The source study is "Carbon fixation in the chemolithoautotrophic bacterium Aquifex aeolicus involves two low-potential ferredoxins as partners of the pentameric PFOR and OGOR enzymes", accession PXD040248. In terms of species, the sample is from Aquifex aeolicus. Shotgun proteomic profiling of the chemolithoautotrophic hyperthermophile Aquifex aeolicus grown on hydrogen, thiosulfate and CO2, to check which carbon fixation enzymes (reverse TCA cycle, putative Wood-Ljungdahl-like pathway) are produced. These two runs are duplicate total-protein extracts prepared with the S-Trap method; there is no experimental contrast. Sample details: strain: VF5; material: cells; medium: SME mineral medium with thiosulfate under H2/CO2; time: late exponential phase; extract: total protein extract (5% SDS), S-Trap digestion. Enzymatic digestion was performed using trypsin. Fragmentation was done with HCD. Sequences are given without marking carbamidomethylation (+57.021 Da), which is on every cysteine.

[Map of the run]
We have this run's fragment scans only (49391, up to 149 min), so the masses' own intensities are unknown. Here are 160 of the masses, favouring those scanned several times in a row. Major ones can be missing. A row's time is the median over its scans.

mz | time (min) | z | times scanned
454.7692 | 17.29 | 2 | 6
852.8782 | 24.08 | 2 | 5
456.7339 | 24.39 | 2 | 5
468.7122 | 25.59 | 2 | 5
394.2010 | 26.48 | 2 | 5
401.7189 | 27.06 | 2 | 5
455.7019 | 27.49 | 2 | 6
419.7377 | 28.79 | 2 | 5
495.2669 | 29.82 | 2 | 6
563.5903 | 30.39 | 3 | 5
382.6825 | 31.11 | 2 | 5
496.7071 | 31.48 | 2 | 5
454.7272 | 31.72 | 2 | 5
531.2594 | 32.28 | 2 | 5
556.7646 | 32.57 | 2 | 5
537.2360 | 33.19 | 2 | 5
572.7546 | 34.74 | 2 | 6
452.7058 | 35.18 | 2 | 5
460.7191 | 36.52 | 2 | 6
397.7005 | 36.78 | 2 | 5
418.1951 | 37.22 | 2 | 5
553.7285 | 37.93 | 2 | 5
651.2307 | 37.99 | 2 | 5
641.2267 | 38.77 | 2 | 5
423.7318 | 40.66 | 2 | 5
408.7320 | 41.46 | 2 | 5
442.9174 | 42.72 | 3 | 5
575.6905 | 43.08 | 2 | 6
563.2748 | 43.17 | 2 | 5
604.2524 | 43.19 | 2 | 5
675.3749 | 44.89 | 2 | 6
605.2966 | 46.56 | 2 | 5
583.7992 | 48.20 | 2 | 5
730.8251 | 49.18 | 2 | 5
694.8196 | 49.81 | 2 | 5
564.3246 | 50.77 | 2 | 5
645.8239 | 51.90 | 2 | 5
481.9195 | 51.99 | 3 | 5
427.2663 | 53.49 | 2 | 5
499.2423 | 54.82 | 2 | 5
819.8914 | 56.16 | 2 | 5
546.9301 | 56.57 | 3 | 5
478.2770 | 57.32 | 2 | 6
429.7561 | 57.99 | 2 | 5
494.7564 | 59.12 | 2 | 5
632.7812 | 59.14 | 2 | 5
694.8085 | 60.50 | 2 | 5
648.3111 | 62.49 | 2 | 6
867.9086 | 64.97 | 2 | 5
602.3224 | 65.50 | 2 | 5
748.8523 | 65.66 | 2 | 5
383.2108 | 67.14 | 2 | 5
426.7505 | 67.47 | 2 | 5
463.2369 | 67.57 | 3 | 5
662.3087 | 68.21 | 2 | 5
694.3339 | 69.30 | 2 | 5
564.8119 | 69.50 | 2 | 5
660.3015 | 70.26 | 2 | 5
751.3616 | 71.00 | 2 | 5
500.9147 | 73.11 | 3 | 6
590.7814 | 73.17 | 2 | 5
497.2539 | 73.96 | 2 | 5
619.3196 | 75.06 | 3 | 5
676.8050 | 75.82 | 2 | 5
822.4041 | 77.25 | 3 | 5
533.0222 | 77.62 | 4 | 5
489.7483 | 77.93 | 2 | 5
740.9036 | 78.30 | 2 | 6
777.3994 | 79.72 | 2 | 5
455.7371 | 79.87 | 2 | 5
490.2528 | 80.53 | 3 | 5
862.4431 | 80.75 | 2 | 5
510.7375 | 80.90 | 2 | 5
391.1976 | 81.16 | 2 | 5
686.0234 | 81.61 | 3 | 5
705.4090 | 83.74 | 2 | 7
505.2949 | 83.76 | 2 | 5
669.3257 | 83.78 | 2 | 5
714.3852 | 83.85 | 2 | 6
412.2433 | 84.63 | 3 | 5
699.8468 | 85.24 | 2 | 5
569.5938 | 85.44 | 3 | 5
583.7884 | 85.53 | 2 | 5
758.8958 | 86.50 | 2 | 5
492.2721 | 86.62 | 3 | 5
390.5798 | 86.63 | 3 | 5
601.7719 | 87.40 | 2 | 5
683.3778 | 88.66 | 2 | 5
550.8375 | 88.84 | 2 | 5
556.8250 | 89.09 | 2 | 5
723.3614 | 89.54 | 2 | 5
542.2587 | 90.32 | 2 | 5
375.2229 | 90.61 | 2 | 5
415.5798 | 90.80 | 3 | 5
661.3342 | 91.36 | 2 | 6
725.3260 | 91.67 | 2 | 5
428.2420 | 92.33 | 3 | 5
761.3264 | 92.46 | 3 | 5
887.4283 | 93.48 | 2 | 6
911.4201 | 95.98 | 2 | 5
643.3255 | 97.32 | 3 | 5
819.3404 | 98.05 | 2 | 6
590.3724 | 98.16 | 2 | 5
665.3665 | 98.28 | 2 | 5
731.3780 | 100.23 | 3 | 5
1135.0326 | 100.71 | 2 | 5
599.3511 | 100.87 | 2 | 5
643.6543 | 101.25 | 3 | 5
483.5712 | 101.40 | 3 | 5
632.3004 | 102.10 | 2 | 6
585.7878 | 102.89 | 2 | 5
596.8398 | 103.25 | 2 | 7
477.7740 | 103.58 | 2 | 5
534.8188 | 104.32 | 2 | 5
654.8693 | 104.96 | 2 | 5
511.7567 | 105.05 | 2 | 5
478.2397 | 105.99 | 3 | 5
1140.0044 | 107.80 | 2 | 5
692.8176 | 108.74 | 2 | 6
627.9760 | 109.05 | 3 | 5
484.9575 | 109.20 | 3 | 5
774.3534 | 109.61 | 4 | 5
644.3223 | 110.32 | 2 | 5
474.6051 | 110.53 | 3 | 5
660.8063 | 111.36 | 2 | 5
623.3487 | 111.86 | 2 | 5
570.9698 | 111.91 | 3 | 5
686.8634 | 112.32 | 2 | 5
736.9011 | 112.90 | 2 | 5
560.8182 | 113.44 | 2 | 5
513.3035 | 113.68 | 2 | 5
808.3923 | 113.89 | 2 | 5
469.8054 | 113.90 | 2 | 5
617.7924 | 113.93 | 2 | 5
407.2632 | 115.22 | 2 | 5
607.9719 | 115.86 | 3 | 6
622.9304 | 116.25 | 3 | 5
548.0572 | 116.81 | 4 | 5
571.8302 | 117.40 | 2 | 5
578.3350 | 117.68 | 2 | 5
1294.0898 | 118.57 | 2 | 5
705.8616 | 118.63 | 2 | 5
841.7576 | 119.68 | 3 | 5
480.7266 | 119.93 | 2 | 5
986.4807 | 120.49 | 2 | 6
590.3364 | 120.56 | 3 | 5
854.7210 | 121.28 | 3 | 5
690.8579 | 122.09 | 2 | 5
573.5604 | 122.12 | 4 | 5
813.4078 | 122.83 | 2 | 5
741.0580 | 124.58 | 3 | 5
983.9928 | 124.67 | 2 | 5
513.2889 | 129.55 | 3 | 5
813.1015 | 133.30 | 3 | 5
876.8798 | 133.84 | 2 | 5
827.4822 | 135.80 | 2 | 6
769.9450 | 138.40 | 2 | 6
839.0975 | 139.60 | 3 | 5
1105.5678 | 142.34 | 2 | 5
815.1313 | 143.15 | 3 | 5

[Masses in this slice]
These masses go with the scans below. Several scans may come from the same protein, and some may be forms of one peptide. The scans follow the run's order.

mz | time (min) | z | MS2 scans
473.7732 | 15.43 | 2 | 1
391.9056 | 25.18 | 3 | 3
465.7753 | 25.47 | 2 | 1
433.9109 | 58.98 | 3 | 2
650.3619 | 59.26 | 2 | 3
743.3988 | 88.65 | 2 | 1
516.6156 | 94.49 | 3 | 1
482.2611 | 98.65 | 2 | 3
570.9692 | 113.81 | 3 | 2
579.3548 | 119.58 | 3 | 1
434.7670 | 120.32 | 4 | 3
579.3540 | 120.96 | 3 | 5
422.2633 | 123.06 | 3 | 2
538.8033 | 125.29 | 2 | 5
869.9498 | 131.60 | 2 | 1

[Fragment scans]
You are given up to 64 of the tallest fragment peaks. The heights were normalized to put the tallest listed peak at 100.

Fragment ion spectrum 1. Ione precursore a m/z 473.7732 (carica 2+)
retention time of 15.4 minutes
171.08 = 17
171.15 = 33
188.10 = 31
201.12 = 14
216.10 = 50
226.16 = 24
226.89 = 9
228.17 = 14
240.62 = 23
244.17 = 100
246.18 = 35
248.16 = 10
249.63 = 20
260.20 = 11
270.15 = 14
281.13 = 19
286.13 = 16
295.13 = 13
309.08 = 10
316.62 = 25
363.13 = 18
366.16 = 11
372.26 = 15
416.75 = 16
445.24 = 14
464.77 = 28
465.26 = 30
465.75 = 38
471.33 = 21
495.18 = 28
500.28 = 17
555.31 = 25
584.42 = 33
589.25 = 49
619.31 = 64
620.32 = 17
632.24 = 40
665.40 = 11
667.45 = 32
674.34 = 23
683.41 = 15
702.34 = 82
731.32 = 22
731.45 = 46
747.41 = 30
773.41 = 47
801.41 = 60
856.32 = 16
Marked peaks: 188.10 (a2); 216.10 (b2); 226.16 (y2-H2O); 244.17 (y2); 363.13 (b3); 372.26 (y3); 416.75 (y7 2+); 464.77 (precursor-H2O 2+); 465.26 (precursor-NH3 2+); 471.33 (y4); 584.42 (y5); 667.45 (y6-CH4SO); 731.45 (y6)
Proposed peptides:
#1 NTM(ox)IVKPK: 99%
Source protein: Large ribosomal subunit protein uL23 (rplW, O66433)

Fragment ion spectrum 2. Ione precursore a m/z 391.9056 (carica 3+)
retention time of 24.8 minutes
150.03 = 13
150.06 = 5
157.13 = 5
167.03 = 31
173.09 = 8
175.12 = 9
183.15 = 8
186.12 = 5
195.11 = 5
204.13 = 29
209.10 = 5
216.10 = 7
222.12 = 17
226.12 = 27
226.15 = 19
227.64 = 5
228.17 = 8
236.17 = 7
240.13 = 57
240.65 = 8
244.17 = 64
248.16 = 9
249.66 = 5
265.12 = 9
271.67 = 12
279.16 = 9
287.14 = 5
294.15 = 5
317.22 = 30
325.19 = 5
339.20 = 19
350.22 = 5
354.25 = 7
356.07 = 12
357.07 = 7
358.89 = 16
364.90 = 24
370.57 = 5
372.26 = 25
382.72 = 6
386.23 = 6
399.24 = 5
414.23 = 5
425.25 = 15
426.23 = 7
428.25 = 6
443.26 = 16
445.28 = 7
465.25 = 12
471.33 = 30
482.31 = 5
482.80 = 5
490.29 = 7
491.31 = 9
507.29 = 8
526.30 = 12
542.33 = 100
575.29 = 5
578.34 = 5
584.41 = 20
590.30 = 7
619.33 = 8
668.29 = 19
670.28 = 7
Against scan 1, the neutral mass is about 227.16 Da heavier. Shared peaks include that scan's y2, y3, y4 and y5. Moved by the same mass: scan 1's b2 to 443.26 (b4 here), b3 to 590.30 (b5 here).
Marked peaks: 226.15 (y2-H2O); 228.17 (b2); 236.17 (y4 2+); 244.17 (y2); 287.14 (b5-NH3 2+); 325.19 (b3-NH3); 354.25 (y3-H2O); 370.57 (precursor-CH4SO 3+); 372.26 (y3); 386.23 (precursor-NH3 3+); 425.25 (b4-H2O); 426.23 (b4-NH3); 443.26 (b4); 471.33 (y4); 526.30 (b5-CH4SO); 584.41 (y5); 590.30 (b5)
Proposed peptides:
#1 KVNTM(ox)IVKPK: 99%
Source protein: Large ribosomal subunit protein uL23 (rplW, O66433)

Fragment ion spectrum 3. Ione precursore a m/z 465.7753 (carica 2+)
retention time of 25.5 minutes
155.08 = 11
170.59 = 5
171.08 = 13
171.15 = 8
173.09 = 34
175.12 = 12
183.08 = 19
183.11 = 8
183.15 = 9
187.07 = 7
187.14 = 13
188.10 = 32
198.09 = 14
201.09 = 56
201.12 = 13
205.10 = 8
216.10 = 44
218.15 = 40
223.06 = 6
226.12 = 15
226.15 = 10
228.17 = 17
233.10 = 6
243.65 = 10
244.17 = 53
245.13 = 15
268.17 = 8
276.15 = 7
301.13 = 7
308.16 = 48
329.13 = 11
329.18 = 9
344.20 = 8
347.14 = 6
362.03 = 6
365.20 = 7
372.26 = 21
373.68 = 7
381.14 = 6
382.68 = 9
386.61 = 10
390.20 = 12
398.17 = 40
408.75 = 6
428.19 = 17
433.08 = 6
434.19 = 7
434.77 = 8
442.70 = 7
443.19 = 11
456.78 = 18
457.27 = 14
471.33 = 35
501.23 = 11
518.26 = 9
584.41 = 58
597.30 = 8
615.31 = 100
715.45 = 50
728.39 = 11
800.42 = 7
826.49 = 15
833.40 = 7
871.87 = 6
Compared with scan 1, the neutral mass is about 16.00 Da lighter. Recurring here: that scan's b2, y2, y3, y4 and y5. Shifted by that mass, divided by the ion's charge: that scan's b3 to 347.14, y6 to 715.45, y7 2+ to 408.75.
Marked peaks: 188.10 (a2); 198.09 (b2-H2O); 216.10 (b2); 226.15 (y2-H2O); 244.17 (y2); 329.13 (b3-H2O); 344.20 (MIV internal); 347.14 (b3); 372.26 (y3); 408.75 (y7 2+); 443.19 (b4-NH3); 456.78 (precursor-H2O 2+); 471.33 (y4); 584.41 (y5); 715.45 (y6)
Proposed peptides:
#1 NTMIVKPK: 99%
Source protein: Large ribosomal subunit protein uL23 (rplW, O66433)

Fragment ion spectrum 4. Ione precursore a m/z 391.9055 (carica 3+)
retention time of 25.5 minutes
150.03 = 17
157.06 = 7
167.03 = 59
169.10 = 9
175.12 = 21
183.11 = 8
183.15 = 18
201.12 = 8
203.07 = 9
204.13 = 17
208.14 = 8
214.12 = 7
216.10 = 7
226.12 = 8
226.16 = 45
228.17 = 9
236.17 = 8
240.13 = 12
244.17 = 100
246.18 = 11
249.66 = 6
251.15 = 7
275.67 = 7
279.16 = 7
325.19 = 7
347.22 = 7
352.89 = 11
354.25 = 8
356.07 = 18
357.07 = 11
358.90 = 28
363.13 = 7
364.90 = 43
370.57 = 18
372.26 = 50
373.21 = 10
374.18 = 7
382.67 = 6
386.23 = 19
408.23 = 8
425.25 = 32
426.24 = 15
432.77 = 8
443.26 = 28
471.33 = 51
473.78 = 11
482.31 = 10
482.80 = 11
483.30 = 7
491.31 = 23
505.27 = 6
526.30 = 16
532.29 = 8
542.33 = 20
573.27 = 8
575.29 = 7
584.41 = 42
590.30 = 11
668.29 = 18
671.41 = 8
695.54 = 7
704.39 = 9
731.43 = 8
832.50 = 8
The same precursor as scan 2. Shared peaks include scan 2's b2, b4, b5, y2, y3, y4, y4 2+ and y5.
Marked peaks: 226.16 (y2-H2O); 228.17 (b2); 236.17 (y4 2+); 244.17 (y2); 325.19 (b3-NH3); 354.25 (y3-H2O); 363.13 (NTM(ox) internal); 370.57 (precursor-CH4SO 3+); 372.26 (y3); 386.23 (precursor-NH3 3+); 425.25 (b4-H2O); 426.24 (b4-NH3); 443.26 (b4); 471.33 (y4); 526.30 (b5-CH4SO); 573.27 (b5-NH3); 584.41 (y5); 590.30 (b5); 832.50 (y7)
Proposed peptides:
#1 KVNTM(ox)IVKPK: 99%
Source protein: Large ribosomal subunit protein uL23 (rplW, O66433)

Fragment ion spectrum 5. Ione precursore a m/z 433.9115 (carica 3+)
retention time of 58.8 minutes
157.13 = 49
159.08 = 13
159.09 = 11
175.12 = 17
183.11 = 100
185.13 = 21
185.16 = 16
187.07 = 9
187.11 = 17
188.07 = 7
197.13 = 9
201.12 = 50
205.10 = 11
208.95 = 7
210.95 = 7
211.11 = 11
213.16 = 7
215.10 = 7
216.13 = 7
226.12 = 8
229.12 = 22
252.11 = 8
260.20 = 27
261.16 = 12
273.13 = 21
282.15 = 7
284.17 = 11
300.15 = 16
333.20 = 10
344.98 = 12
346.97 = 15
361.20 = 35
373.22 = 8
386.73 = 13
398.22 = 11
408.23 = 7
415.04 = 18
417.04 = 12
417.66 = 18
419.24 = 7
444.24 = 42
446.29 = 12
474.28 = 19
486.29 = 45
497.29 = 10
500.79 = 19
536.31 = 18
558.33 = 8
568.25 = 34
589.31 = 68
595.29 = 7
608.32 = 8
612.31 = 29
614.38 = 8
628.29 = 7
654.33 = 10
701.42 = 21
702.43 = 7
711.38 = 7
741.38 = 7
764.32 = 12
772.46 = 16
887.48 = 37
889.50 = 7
Marked peaks: 201.12 (a2); 211.11 (b2-H2O); 229.12 (b2); 260.20 (y2); 282.15 (b3-H2O); 300.15 (b3); 386.73 (y7 2+); 444.24 (y8 2+); 486.29 (y4); 500.79 (y9 2+); 536.31 (y10 2+); 614.38 (y5); 701.42 (y6); 772.46 (y7); 887.48 (y8)
Proposed peptides:
#1 EVALDASKPEIK: 99%
Source protein: Large ribosomal subunit protein uL23 (rplW, O66433)

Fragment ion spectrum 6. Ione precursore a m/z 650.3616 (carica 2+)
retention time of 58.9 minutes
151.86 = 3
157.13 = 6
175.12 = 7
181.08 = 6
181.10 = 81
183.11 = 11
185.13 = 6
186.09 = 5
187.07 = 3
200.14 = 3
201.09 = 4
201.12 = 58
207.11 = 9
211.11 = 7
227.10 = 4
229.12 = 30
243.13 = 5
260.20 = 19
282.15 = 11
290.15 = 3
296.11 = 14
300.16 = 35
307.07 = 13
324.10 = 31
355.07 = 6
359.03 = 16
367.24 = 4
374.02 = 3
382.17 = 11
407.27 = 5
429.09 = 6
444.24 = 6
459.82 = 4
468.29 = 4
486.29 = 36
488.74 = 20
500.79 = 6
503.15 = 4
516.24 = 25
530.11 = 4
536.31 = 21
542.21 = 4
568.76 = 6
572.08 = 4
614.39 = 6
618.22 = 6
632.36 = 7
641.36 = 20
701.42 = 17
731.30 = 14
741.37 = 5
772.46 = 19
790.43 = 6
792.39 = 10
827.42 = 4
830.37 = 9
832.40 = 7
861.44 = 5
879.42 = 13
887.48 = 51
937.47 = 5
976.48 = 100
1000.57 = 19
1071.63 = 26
The same neutral mass as scan 5, in a different charge state and at about the same time. Shared peaks include scan 5's y4, y5, y6, y7, y8, y8 2+, y9 2+ and y10 2+.
Marked peaks: 201.12 (a2); 211.11 (b2-H2O); 229.12 (b2); 260.20 (y2); 282.15 (b3-H2O); 300.16 (b3); 444.24 (y8 2+); 468.29 (y4-H2O); 486.29 (y4); 500.79 (y9 2+); 536.31 (y10 2+); 614.39 (y5); 641.36 (precursor-H2O 2+); 701.42 (y6); 772.46 (y7); 887.48 (y8); 1000.57 (y9)
Proposed peptides:
#1 EVALDASKPEIK: 99%
Source protein: Large ribosomal subunit protein uL23 (rplW, O66433)

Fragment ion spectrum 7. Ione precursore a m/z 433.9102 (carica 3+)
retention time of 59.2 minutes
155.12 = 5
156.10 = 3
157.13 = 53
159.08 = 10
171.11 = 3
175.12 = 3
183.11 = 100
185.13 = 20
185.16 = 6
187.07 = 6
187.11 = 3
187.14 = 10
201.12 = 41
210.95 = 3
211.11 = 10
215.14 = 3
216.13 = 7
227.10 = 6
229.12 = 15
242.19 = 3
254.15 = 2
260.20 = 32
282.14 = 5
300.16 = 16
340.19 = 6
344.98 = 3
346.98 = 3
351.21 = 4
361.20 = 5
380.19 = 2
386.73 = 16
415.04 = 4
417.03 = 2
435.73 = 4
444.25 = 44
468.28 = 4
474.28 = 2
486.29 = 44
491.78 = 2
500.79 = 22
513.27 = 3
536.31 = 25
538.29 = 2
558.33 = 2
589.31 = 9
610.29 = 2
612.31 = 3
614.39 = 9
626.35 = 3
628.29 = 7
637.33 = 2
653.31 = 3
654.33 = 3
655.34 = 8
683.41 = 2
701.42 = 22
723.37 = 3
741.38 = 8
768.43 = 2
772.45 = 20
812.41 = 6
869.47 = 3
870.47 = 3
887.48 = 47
The same neutral mass as scan 6, in a different charge state and at about the same time. The peaks in common include scan 6's y4, y5, y6, y7, y8, y8 2+, y9 2+ and y10 2+.
Marked peaks: 157.13 (AL-CO internal); 159.08 (AS internal); 171.11 (VA internal); 185.13 (AL internal); 187.07 (DA internal); 201.12 (a2); 211.11 (b2-H2O); 216.13 (SK internal); 227.10 (PE internal); 229.12 (b2); 242.19 (y2-H2O); 260.20 (y2); 282.14 (b3-H2O); 300.16 (b3); 340.19 (PEI internal); 351.21 (y6 2+); 386.73 (y7 2+); 435.73 (y8-NH3 2+); 444.25 (y8 2+); 468.28 (y4-H2O); 486.29 (y4); 491.78 (y9-H2O 2+); 500.79 (y9 2+); 536.31 (y10 2+); 614.39 (y5); 683.41 (y6-H2O); 701.42 (y6); 772.45 (y7); 869.47 (y8-H2O); 887.48 (y8)
Proposed peptides:
#1 EVALDASKPEIK: 99%
Source protein: Large ribosomal subunit protein uL23 (rplW, O66433)

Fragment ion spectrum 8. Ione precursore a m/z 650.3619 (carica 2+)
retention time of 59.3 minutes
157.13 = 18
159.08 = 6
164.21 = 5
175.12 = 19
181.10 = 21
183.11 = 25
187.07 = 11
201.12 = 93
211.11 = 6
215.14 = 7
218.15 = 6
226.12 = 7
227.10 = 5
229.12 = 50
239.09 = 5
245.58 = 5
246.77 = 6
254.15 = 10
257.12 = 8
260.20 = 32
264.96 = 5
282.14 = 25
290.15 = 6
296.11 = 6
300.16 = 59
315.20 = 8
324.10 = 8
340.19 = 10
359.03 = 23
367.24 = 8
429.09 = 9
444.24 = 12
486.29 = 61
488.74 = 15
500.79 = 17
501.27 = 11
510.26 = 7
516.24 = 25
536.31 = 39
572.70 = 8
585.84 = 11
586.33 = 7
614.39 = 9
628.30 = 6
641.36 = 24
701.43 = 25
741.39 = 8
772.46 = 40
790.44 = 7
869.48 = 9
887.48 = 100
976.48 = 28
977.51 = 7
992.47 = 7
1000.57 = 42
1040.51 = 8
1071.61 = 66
Same neutral mass as scan 7, in a different charge state and at about the same time. Recurring here: that scan's y4, y5, y6, y7, y8, y8 2+, y9 2+ and y10 2+.
Marked peaks: 159.08 (AS internal); 187.07 (DA internal); 201.12 (a2); 211.11 (b2-H2O); 227.10 (PE internal); 229.12 (b2); 260.20 (y2); 282.14 (b3-H2O); 300.16 (b3); 340.19 (PEI internal); 444.24 (y8 2+); 486.29 (y4); 500.79 (y9 2+); 510.26 (b5-H2O); 536.31 (y10 2+); 585.84 (y11 2+); 614.39 (y5); 641.36 (precursor-H2O 2+); 701.43 (y6); 772.46 (y7); 869.48 (y8-H2O); 887.48 (y8); 1000.57 (y9); 1040.51 (b10); 1071.61 (y10)
Proposed peptides:
#1 EVALDASKPEIK: 99%
Source protein: Large ribosomal subunit protein uL23 (rplW, O66433)

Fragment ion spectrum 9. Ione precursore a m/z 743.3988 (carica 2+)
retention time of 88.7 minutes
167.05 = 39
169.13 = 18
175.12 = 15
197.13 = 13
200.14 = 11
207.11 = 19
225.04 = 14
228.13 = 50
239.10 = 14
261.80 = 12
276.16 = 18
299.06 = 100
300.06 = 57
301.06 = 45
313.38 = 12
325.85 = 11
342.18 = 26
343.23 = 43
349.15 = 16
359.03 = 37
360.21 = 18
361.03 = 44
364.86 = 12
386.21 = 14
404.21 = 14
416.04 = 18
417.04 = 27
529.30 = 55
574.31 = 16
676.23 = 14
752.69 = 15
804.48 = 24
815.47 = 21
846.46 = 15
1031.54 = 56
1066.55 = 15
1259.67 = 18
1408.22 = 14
Marked peaks: 200.14 (a2); 228.13 (b2); 276.16 (y2); 342.18 (b3); 386.21 (y3-H2O); 404.21 (y3); 574.31 (y5); 815.47 (y7); 1031.54 (y9)
Proposed peptides:
#1 LNNLSELQAVQEK: 99%
Source protein: Uncharacterized protein aq_1186 (aq_1186, O67246)

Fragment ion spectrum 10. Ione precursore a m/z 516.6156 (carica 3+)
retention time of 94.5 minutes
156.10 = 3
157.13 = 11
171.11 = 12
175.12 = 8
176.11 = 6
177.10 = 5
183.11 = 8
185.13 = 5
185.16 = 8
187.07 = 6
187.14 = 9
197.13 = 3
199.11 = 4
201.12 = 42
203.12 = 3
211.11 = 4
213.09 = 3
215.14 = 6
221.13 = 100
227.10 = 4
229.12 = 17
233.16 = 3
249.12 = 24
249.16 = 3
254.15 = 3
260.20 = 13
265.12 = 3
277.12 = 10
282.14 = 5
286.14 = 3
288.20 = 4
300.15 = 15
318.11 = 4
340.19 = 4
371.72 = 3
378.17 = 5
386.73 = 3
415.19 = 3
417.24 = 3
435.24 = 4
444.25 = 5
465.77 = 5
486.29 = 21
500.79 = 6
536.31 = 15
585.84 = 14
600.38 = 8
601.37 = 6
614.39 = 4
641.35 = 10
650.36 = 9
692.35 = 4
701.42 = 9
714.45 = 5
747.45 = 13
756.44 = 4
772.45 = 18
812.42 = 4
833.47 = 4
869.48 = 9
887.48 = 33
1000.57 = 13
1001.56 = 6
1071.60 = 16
Compared with scan 5, this peptide measures about 248.11 Da heavier. Recurring here: scan 5's y5, y6, y7, y7 2+, y8, y8 2+, y9 2+ and y10 2+.
Marked peaks: 157.13 (AL-CO internal); 171.11 (VA internal); 185.13 (AL internal); 187.07 (DA internal); 199.11 (PE-CO internal); 201.12 (EV-CO internal); 211.11 (EV-H2O internal); 221.13 (a2); 227.10 (PE internal); 229.12 (EV internal); 249.12 (b2); 260.20 (y2); 277.12 (FE internal); 282.14 (EVA-H2O internal); 300.15 (EVA internal); 340.19 (PEI internal); 378.17 (b3); 386.73 (y7 2+); 435.24 (y8-H2O 2+); 444.25 (y8 2+); 486.29 (y4); 500.79 (y9 2+); 536.31 (y10 2+); 585.84 (y11 2+); 614.39 (y5); 641.35 (y12-H2O 2+); 650.36 (y12 2+); 692.35 (b13-H2O 2+); 701.42 (y6); 772.45 (y7); 869.48 (y8-H2O); 887.48 (y8); 1000.57 (y9); 1071.60 (y10)
Proposed peptides:
#1 TFEVALDASKPEIK: 99%
Source protein: Large ribosomal subunit protein uL23 (rplW, O66433)

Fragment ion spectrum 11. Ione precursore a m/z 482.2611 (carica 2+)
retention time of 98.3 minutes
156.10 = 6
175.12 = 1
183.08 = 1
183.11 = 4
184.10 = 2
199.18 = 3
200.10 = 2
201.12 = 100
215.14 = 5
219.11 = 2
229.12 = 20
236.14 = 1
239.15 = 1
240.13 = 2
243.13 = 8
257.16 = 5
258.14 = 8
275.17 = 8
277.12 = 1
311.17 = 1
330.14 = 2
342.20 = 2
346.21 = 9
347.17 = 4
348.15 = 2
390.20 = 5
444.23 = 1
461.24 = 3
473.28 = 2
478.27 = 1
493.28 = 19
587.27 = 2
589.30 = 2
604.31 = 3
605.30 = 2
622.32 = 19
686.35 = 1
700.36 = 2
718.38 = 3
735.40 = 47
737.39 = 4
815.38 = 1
Marked peaks: 200.10 (AQ internal); 201.12 (a2); 215.14 (LE-CO internal); 219.11 (FA internal); 229.12 (b2); 243.13 (LE internal); 257.16 (y2-H2O); 258.14 (y2-NH3); 275.17 (y2); 277.12 (EF internal); 330.14 (EFA-H2O internal); 342.20 (b3); 346.21 (y3); 347.17 (FAQ internal); 348.15 (EFA internal); 390.20 (LEF internal); 461.24 (LEFA internal); 493.28 (y4); 604.31 (y5-H2O); 622.32 (y5); 718.38 (y6-NH3); 735.40 (y6)
Proposed peptides:
#1 DILEFAQK: 99%
Source protein: Large ribosomal subunit protein uL23 (rplW, O66433)

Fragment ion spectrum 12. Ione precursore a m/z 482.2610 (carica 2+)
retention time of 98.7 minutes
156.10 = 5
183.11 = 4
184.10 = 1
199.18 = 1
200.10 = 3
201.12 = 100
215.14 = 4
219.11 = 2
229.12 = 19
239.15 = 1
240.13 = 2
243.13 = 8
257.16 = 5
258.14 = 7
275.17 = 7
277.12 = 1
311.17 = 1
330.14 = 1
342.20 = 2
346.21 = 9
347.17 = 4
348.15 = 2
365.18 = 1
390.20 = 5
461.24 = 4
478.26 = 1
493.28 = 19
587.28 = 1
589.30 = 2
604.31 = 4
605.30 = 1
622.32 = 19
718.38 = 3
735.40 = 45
The same precursor as scan 11 and at about the same time. The peaks in common include scan 11's b2, b3, y2, y3, y4, y5 and y6.
Marked peaks: 200.10 (AQ internal); 201.12 (a2); 215.14 (LE-CO internal); 219.11 (FA internal); 229.12 (b2); 243.13 (LE internal); 257.16 (y2-H2O); 258.14 (y2-NH3); 275.17 (y2); 277.12 (EF internal); 330.14 (EFA-H2O internal); 342.20 (b3); 346.21 (y3); 347.17 (FAQ internal); 348.15 (EFA internal); 390.20 (LEF internal); 461.24 (LEFA internal); 493.28 (y4); 604.31 (y5-H2O); 622.32 (y5); 718.38 (y6-NH3); 735.40 (y6)
Proposed peptides:
#1 DILEFAQK: 99%
Source protein: Large ribosomal subunit protein uL23 (rplW, O66433)

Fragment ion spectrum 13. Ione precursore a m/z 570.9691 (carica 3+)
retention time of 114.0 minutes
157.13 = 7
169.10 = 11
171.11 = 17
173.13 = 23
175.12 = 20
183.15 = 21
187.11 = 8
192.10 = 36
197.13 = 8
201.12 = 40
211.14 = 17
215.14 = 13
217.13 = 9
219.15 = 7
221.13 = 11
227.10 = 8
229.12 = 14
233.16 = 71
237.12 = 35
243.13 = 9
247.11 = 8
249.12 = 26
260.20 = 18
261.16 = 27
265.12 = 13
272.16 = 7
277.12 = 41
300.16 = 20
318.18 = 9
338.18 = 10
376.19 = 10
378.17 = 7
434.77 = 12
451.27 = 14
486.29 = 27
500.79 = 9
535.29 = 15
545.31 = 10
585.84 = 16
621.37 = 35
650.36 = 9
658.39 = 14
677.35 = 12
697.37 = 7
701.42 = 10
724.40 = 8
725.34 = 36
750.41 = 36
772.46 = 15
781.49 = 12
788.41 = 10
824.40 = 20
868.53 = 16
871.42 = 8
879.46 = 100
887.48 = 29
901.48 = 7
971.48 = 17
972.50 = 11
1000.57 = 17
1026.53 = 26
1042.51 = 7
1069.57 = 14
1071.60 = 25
Against scan 10, the neutral mass is about 163.06 Da heavier. Shared peaks include scan 10's y6, y7, y8, y9, y9 2+, y10, y11 2+ and y12 2+.
Marked peaks: 237.12 (a2); 247.11 (b2-H2O); 260.20 (y2); 265.12 (b2); 300.16 (EVA internal); 376.19 (FEV internal); 378.17 (TFE internal); 486.29 (y4); 500.79 (y9 2+); 585.84 (y11 2+); 650.36 (y12 2+); 701.42 (y6); 772.46 (y7); 824.40 (b7); 887.48 (y8); 1000.57 (y9); 1071.60 (y10)
Proposed peptides:
#1 YTFEVALDASKPEIK: 99%
Source protein: Large ribosomal subunit protein uL23 (rplW, O66433)
Another precursor seems to contribute: TGIDALAPAIGTAHGAFK (3+, m/z 570.98): 272.16 (b3); 788.41 (y8); 901.48 (y9); 1069.57 (y11)

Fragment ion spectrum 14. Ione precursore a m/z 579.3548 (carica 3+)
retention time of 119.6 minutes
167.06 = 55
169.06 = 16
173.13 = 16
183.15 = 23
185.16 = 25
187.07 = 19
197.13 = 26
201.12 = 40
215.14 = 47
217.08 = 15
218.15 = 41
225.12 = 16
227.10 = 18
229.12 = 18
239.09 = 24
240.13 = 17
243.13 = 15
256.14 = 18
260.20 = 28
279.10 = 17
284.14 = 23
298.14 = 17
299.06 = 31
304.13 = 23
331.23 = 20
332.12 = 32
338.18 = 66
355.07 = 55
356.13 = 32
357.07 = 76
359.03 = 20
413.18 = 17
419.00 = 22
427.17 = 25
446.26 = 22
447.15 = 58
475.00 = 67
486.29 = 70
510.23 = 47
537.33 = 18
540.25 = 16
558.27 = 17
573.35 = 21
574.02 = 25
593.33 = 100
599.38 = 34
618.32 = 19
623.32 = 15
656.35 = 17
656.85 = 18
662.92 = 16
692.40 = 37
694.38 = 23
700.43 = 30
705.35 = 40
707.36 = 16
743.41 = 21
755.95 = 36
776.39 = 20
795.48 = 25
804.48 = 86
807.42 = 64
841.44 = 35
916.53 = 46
Marked peaks: 573.35 (precursor-H2O 3+); 662.92 (y11 2+); 700.43 (y6); 755.95 (y12 2+); 795.48 (b13 2+); 804.48 (y13 2+)
Proposed peptides:
#1 KPWEIIIRPIITEK: 90%
Source protein: Large ribosomal subunit protein uL23 (rplW, O66433)
Another precursor seems to contribute: EGYDVFDIAK (2+, m/z 578.78): 187.07 (b2); 218.15 (y2); 331.23 (y3); 446.26 (y4); 593.33 (y5); 692.40 (y6); 807.42 (y7)

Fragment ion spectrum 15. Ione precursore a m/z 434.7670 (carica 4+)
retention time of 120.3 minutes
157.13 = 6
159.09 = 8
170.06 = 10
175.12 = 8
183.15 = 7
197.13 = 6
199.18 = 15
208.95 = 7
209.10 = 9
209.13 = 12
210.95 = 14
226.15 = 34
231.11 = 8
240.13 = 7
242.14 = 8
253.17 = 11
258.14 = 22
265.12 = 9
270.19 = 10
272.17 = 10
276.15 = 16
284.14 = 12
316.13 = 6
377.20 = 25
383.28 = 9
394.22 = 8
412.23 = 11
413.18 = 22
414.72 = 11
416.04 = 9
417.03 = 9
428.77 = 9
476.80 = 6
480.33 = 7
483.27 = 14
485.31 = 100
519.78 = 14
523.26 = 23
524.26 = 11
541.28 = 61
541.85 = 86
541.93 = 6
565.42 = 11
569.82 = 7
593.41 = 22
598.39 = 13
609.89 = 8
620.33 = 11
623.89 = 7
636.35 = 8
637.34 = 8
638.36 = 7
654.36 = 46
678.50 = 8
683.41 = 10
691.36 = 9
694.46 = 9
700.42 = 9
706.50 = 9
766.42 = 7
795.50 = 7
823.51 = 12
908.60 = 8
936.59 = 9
Marked peaks: 159.09 (imm(W)); 209.13 (b2-NH3); 226.15 (b2); 258.14 (y2-H2O); 270.19 (IR internal); 276.15 (y2); 284.14 (PW internal); 316.13 (WE internal); 377.20 (y3); 383.28 (IIR internal); 394.22 (b3-H2O); 412.23 (b3); 413.18 (PWE internal); 428.77 (y7 2+); 480.33 (IIRP internal); 485.31 (y8 2+); 523.26 (b4-H2O); 541.28 (b4); 541.85 (y9 2+); 598.39 (y10 2+); 623.89 (b10 2+); 636.35 (b5-H2O); 637.34 (b5-NH3); 654.36 (b5); 700.42 (y6)
Proposed peptides:
#1 KPWEIIIRPIITEK: 99%
Source protein: Large ribosomal subunit protein uL23 (rplW, O66433)

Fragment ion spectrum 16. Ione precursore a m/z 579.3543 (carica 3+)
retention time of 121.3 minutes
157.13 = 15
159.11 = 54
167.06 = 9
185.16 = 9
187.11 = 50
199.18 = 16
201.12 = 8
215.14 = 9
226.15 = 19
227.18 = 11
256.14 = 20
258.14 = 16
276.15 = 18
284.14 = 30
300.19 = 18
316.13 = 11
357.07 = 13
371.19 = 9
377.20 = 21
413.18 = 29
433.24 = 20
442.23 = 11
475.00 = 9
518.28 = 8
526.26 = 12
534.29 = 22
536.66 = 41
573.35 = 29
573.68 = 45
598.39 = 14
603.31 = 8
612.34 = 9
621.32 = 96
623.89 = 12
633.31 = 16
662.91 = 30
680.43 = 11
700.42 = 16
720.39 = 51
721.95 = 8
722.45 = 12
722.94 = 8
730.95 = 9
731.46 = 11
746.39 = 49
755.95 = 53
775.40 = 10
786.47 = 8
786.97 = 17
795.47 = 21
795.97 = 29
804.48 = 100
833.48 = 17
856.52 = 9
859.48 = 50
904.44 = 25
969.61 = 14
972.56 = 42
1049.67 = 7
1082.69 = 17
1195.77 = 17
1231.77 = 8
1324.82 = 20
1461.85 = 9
The same precursor as scan 14, but 2 min later. Recurring here: scan 14's b13 2+, y6, y11 2+, y12 2+ and y13 2+.
Marked peaks: 226.15 (b2); 258.14 (y2-H2O); 276.15 (y2); 377.20 (y3); 413.18 (PWE internal); 526.26 (PWEI internal); 536.66 (y13 3+); 573.35 (precursor-H2O 3+); 573.68 (precursor-NH3 3+); 598.39 (y10 2+); 623.89 (b10 2+); 662.91 (y11 2+); 680.43 (b11 2+); 700.42 (y6); 721.95 (b12-H2O 2+); 722.45 (b12-H2O 2+ 13C); 730.95 (b12 2+); 731.46 (b12 2+ 13C); 755.95 (y12 2+); 786.47 (b13-H2O 2+); 786.97 (b13-NH3 2+); 795.47 (b13 2+); 795.97 (b13 2+ 13C); 804.48 (y13 2+); 856.52 (y7); 969.61 (y8); 1082.69 (y9); 1195.77 (y10); 1324.82 (y11)
Proposed peptides:
#1 KPWEIIIRPIITEK: 99%
Source protein: Large ribosomal subunit protein uL23 (rplW, O66433)

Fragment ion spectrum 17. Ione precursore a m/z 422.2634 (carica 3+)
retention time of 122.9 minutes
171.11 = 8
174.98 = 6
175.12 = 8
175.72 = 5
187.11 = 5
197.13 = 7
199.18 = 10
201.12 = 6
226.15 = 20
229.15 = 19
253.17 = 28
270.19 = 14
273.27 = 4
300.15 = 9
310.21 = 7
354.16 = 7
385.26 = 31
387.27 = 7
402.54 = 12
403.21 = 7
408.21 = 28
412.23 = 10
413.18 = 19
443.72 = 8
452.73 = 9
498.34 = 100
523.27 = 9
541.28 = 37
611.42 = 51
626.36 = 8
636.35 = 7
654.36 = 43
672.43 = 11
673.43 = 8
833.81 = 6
Against scan 15, this peptide measures about 471.27 Da lighter. Shared peaks include that scan's b2, b3, b4 and b5. Moved by the same mass: that scan's y6 to 229.15 (y2 here).
Marked peaks: 226.15 (b2); 229.15 (y2); 270.19 (IR internal); 385.26 (y3); 412.23 (b3); 413.18 (PWE internal); 498.34 (y4); 523.27 (b4-H2O); 541.28 (b4); 611.42 (y5); 626.36 (a5); 636.35 (b5-H2O); 654.36 (b5)
Proposed peptides:
#1 KPWEIIIRPI: 99%
Source protein: Large ribosomal subunit protein uL23 (rplW, O66433)

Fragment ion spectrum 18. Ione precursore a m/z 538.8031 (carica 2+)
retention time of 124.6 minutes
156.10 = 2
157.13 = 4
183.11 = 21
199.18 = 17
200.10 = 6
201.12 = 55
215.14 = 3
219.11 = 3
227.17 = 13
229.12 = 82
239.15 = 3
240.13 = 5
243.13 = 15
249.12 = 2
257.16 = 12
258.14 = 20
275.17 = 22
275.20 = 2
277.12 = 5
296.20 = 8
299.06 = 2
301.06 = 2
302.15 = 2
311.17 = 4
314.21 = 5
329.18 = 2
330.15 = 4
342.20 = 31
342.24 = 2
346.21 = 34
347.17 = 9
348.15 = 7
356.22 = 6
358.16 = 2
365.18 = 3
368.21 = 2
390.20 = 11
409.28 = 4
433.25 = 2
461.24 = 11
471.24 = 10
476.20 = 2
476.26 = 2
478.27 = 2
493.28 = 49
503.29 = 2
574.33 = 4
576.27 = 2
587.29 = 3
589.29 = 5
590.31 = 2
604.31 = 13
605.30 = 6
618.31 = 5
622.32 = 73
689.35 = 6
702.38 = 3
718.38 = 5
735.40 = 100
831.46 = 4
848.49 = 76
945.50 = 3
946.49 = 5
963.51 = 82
Compared with scan 11, the neutral mass is about 113.08 Da heavier. Shared peaks include scan 11's y2, y3, y4, y5 and y6. Shifted by that mass: scan 11's b2 to 342.20 (b3 here).
Marked peaks: 199.18 (IL-CO internal); 200.10 (AQ internal); 201.12 (a2); 215.14 (LE-CO internal); 219.11 (FA internal); 227.17 (IL internal); 229.12 (b2); 243.13 (LE internal); 249.12 (EF-CO internal); 257.16 (y2-H2O); 258.14 (y2-NH3); 275.17 (y2); 277.12 (EF internal); 314.21 (a3); 329.18 (y3-NH3); 330.15 (EFA-H2O internal); 342.20 (b3); 346.21 (y3); 347.17 (FAQ internal); 348.15 (EFA internal); 356.22 (ILE internal); 368.21 (y6 2+); 390.20 (LEF internal); 461.24 (LEFA internal); 471.24 (DILE internal); 493.28 (y4); 503.29 (ILEF internal); 604.31 (y5-H2O); 622.32 (y5); 718.38 (y6-NH3); 735.40 (y6); 831.46 (y7-NH3); 848.49 (y7); 945.50 (y8-H2O); 946.49 (y8-NH3); 963.51 (y8)
Proposed peptides:
#1 IDILEFAQK: 99%
Source protein: Large ribosomal subunit protein uL23 (rplW, O66433)

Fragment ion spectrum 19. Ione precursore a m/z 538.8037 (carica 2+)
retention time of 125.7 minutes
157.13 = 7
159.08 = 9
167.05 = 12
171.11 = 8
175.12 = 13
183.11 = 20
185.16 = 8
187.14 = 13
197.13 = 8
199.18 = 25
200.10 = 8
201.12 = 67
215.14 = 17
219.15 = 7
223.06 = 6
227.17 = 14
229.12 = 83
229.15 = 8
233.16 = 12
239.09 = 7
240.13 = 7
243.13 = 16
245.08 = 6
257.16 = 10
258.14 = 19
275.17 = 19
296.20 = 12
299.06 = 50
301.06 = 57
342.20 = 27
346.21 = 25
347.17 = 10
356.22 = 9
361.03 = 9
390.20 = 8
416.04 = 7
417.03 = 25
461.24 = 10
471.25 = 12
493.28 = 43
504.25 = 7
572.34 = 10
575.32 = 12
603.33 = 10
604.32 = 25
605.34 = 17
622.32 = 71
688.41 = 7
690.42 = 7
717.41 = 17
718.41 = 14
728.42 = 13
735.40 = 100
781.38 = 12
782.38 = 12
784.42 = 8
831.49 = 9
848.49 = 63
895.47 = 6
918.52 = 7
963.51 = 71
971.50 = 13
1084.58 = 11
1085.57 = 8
The same precursor as scan 18. Shared peaks include scan 18's b3, y2, y3, y4, y5, y6, y7 and y8.
Marked peaks: 199.18 (IL-CO internal); 200.10 (AQ internal); 201.12 (a2); 215.14 (LE-CO internal); 227.17 (IL internal); 229.12 (b2); 243.13 (LE internal); 257.16 (y2-H2O); 258.14 (y2-NH3); 275.17 (y2); 342.20 (b3); 346.21 (y3); 347.17 (FAQ internal); 356.22 (ILE internal); 390.20 (LEF internal); 461.24 (LEFA internal); 471.25 (DILE internal); 493.28 (y4); 622.32 (y5); 735.40 (y6); 848.49 (y7); 963.51 (y8)
Proposed peptides:
#1 IDILEFAQK: 99%
Source protein: Large ribosomal subunit protein uL23 (rplW, O66433)

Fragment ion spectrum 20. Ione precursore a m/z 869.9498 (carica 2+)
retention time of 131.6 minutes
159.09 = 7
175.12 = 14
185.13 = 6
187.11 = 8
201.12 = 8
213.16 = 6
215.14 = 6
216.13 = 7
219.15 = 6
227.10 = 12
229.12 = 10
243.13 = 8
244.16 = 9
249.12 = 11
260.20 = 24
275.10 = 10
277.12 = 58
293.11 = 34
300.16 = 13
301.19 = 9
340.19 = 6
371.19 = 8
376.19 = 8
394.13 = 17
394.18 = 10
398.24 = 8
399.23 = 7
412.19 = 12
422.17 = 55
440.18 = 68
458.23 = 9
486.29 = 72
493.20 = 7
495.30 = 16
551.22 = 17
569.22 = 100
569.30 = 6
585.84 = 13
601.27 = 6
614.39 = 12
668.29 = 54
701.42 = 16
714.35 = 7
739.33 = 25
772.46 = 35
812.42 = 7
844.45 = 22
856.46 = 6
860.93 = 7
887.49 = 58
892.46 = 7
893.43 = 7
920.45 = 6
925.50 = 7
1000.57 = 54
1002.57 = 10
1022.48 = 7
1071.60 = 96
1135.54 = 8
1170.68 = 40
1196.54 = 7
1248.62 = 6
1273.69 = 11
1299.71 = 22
Against scan 13, the neutral mass is about 28.00 Da heavier. Recurring here: that scan's y2, y4, y6, y7, y8, y9, y10 and y11 2+. Moved by the same mass: that scan's b2 to 293.11.
Marked peaks: 185.13 (AL internal); 201.12 (EV-CO internal); 215.14 (EI-CO internal); 216.13 (SK internal); 227.10 (PE internal); 229.12 (EV internal); 243.13 (EI internal); 249.12 (TF internal); 260.20 (y2); 275.10 (b2-H2O); 277.12 (FE internal); 293.11 (b2); 300.16 (EVA internal); 340.19 (PEI internal); 371.19 (ALDA internal); 376.19 (FEV internal); 399.23 (VALD internal); 412.19 (a3); 422.17 (b3-H2O); 440.18 (b3); 486.29 (y4); 551.22 (b4-H2O); 569.22 (b4); 585.84 (y11 2+); 614.39 (y5); 668.29 (b5); 701.42 (y6); 739.33 (b6); 772.46 (y7); 887.49 (y8); 1000.57 (y9); 1071.60 (y10); 1170.68 (y11); 1299.71 (y12)
Proposed peptides:
#1 (fo)-YTFEVALDASKPEIK: 90%
Source protein: Large ribosomal subunit protein uL23 (rplW, O66433)

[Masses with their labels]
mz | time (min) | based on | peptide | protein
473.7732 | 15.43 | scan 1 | NTM(ox)IVKPK | rplW
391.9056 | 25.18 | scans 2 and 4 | KVNTM(ox)IVKPK | rplW
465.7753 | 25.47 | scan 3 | NTMIVKPK | rplW
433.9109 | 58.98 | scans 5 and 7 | EVALDASKPEIK | rplW
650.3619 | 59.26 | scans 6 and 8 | EVALDASKPEIK | rplW
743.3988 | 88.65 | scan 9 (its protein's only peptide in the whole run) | LNNLSELQAVQEK | aq_1186 (rests on one peptide)
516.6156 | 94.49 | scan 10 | TFEVALDASKPEIK | rplW
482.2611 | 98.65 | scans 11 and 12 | DILEFAQK | rplW
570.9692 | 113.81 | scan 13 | YTFEVALDASKPEIK | rplW
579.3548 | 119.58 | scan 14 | KPWEIIIRPIITEK | rplW
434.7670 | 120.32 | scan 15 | KPWEIIIRPIITEK | rplW
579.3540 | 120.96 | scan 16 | KPWEIIIRPIITEK | rplW
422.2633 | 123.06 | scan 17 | KPWEIIIRPI | rplW
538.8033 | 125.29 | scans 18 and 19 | IDILEFAQK | rplW
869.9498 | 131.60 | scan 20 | (fo)-YTFEVALDASKPEIK | rplW

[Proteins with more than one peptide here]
- Scans 1, 2, 3, 4, 5, 6, 7, 8, 10, 11, 12, 13, 14, 15, 16, 17, 18, 19 and 20: 9 peptides of Large ribosomal subunit protein uL23 (rplW, O66433). These scans cover residues 5-18, 29-43, 56-65 and 95-103 of its 103 residues.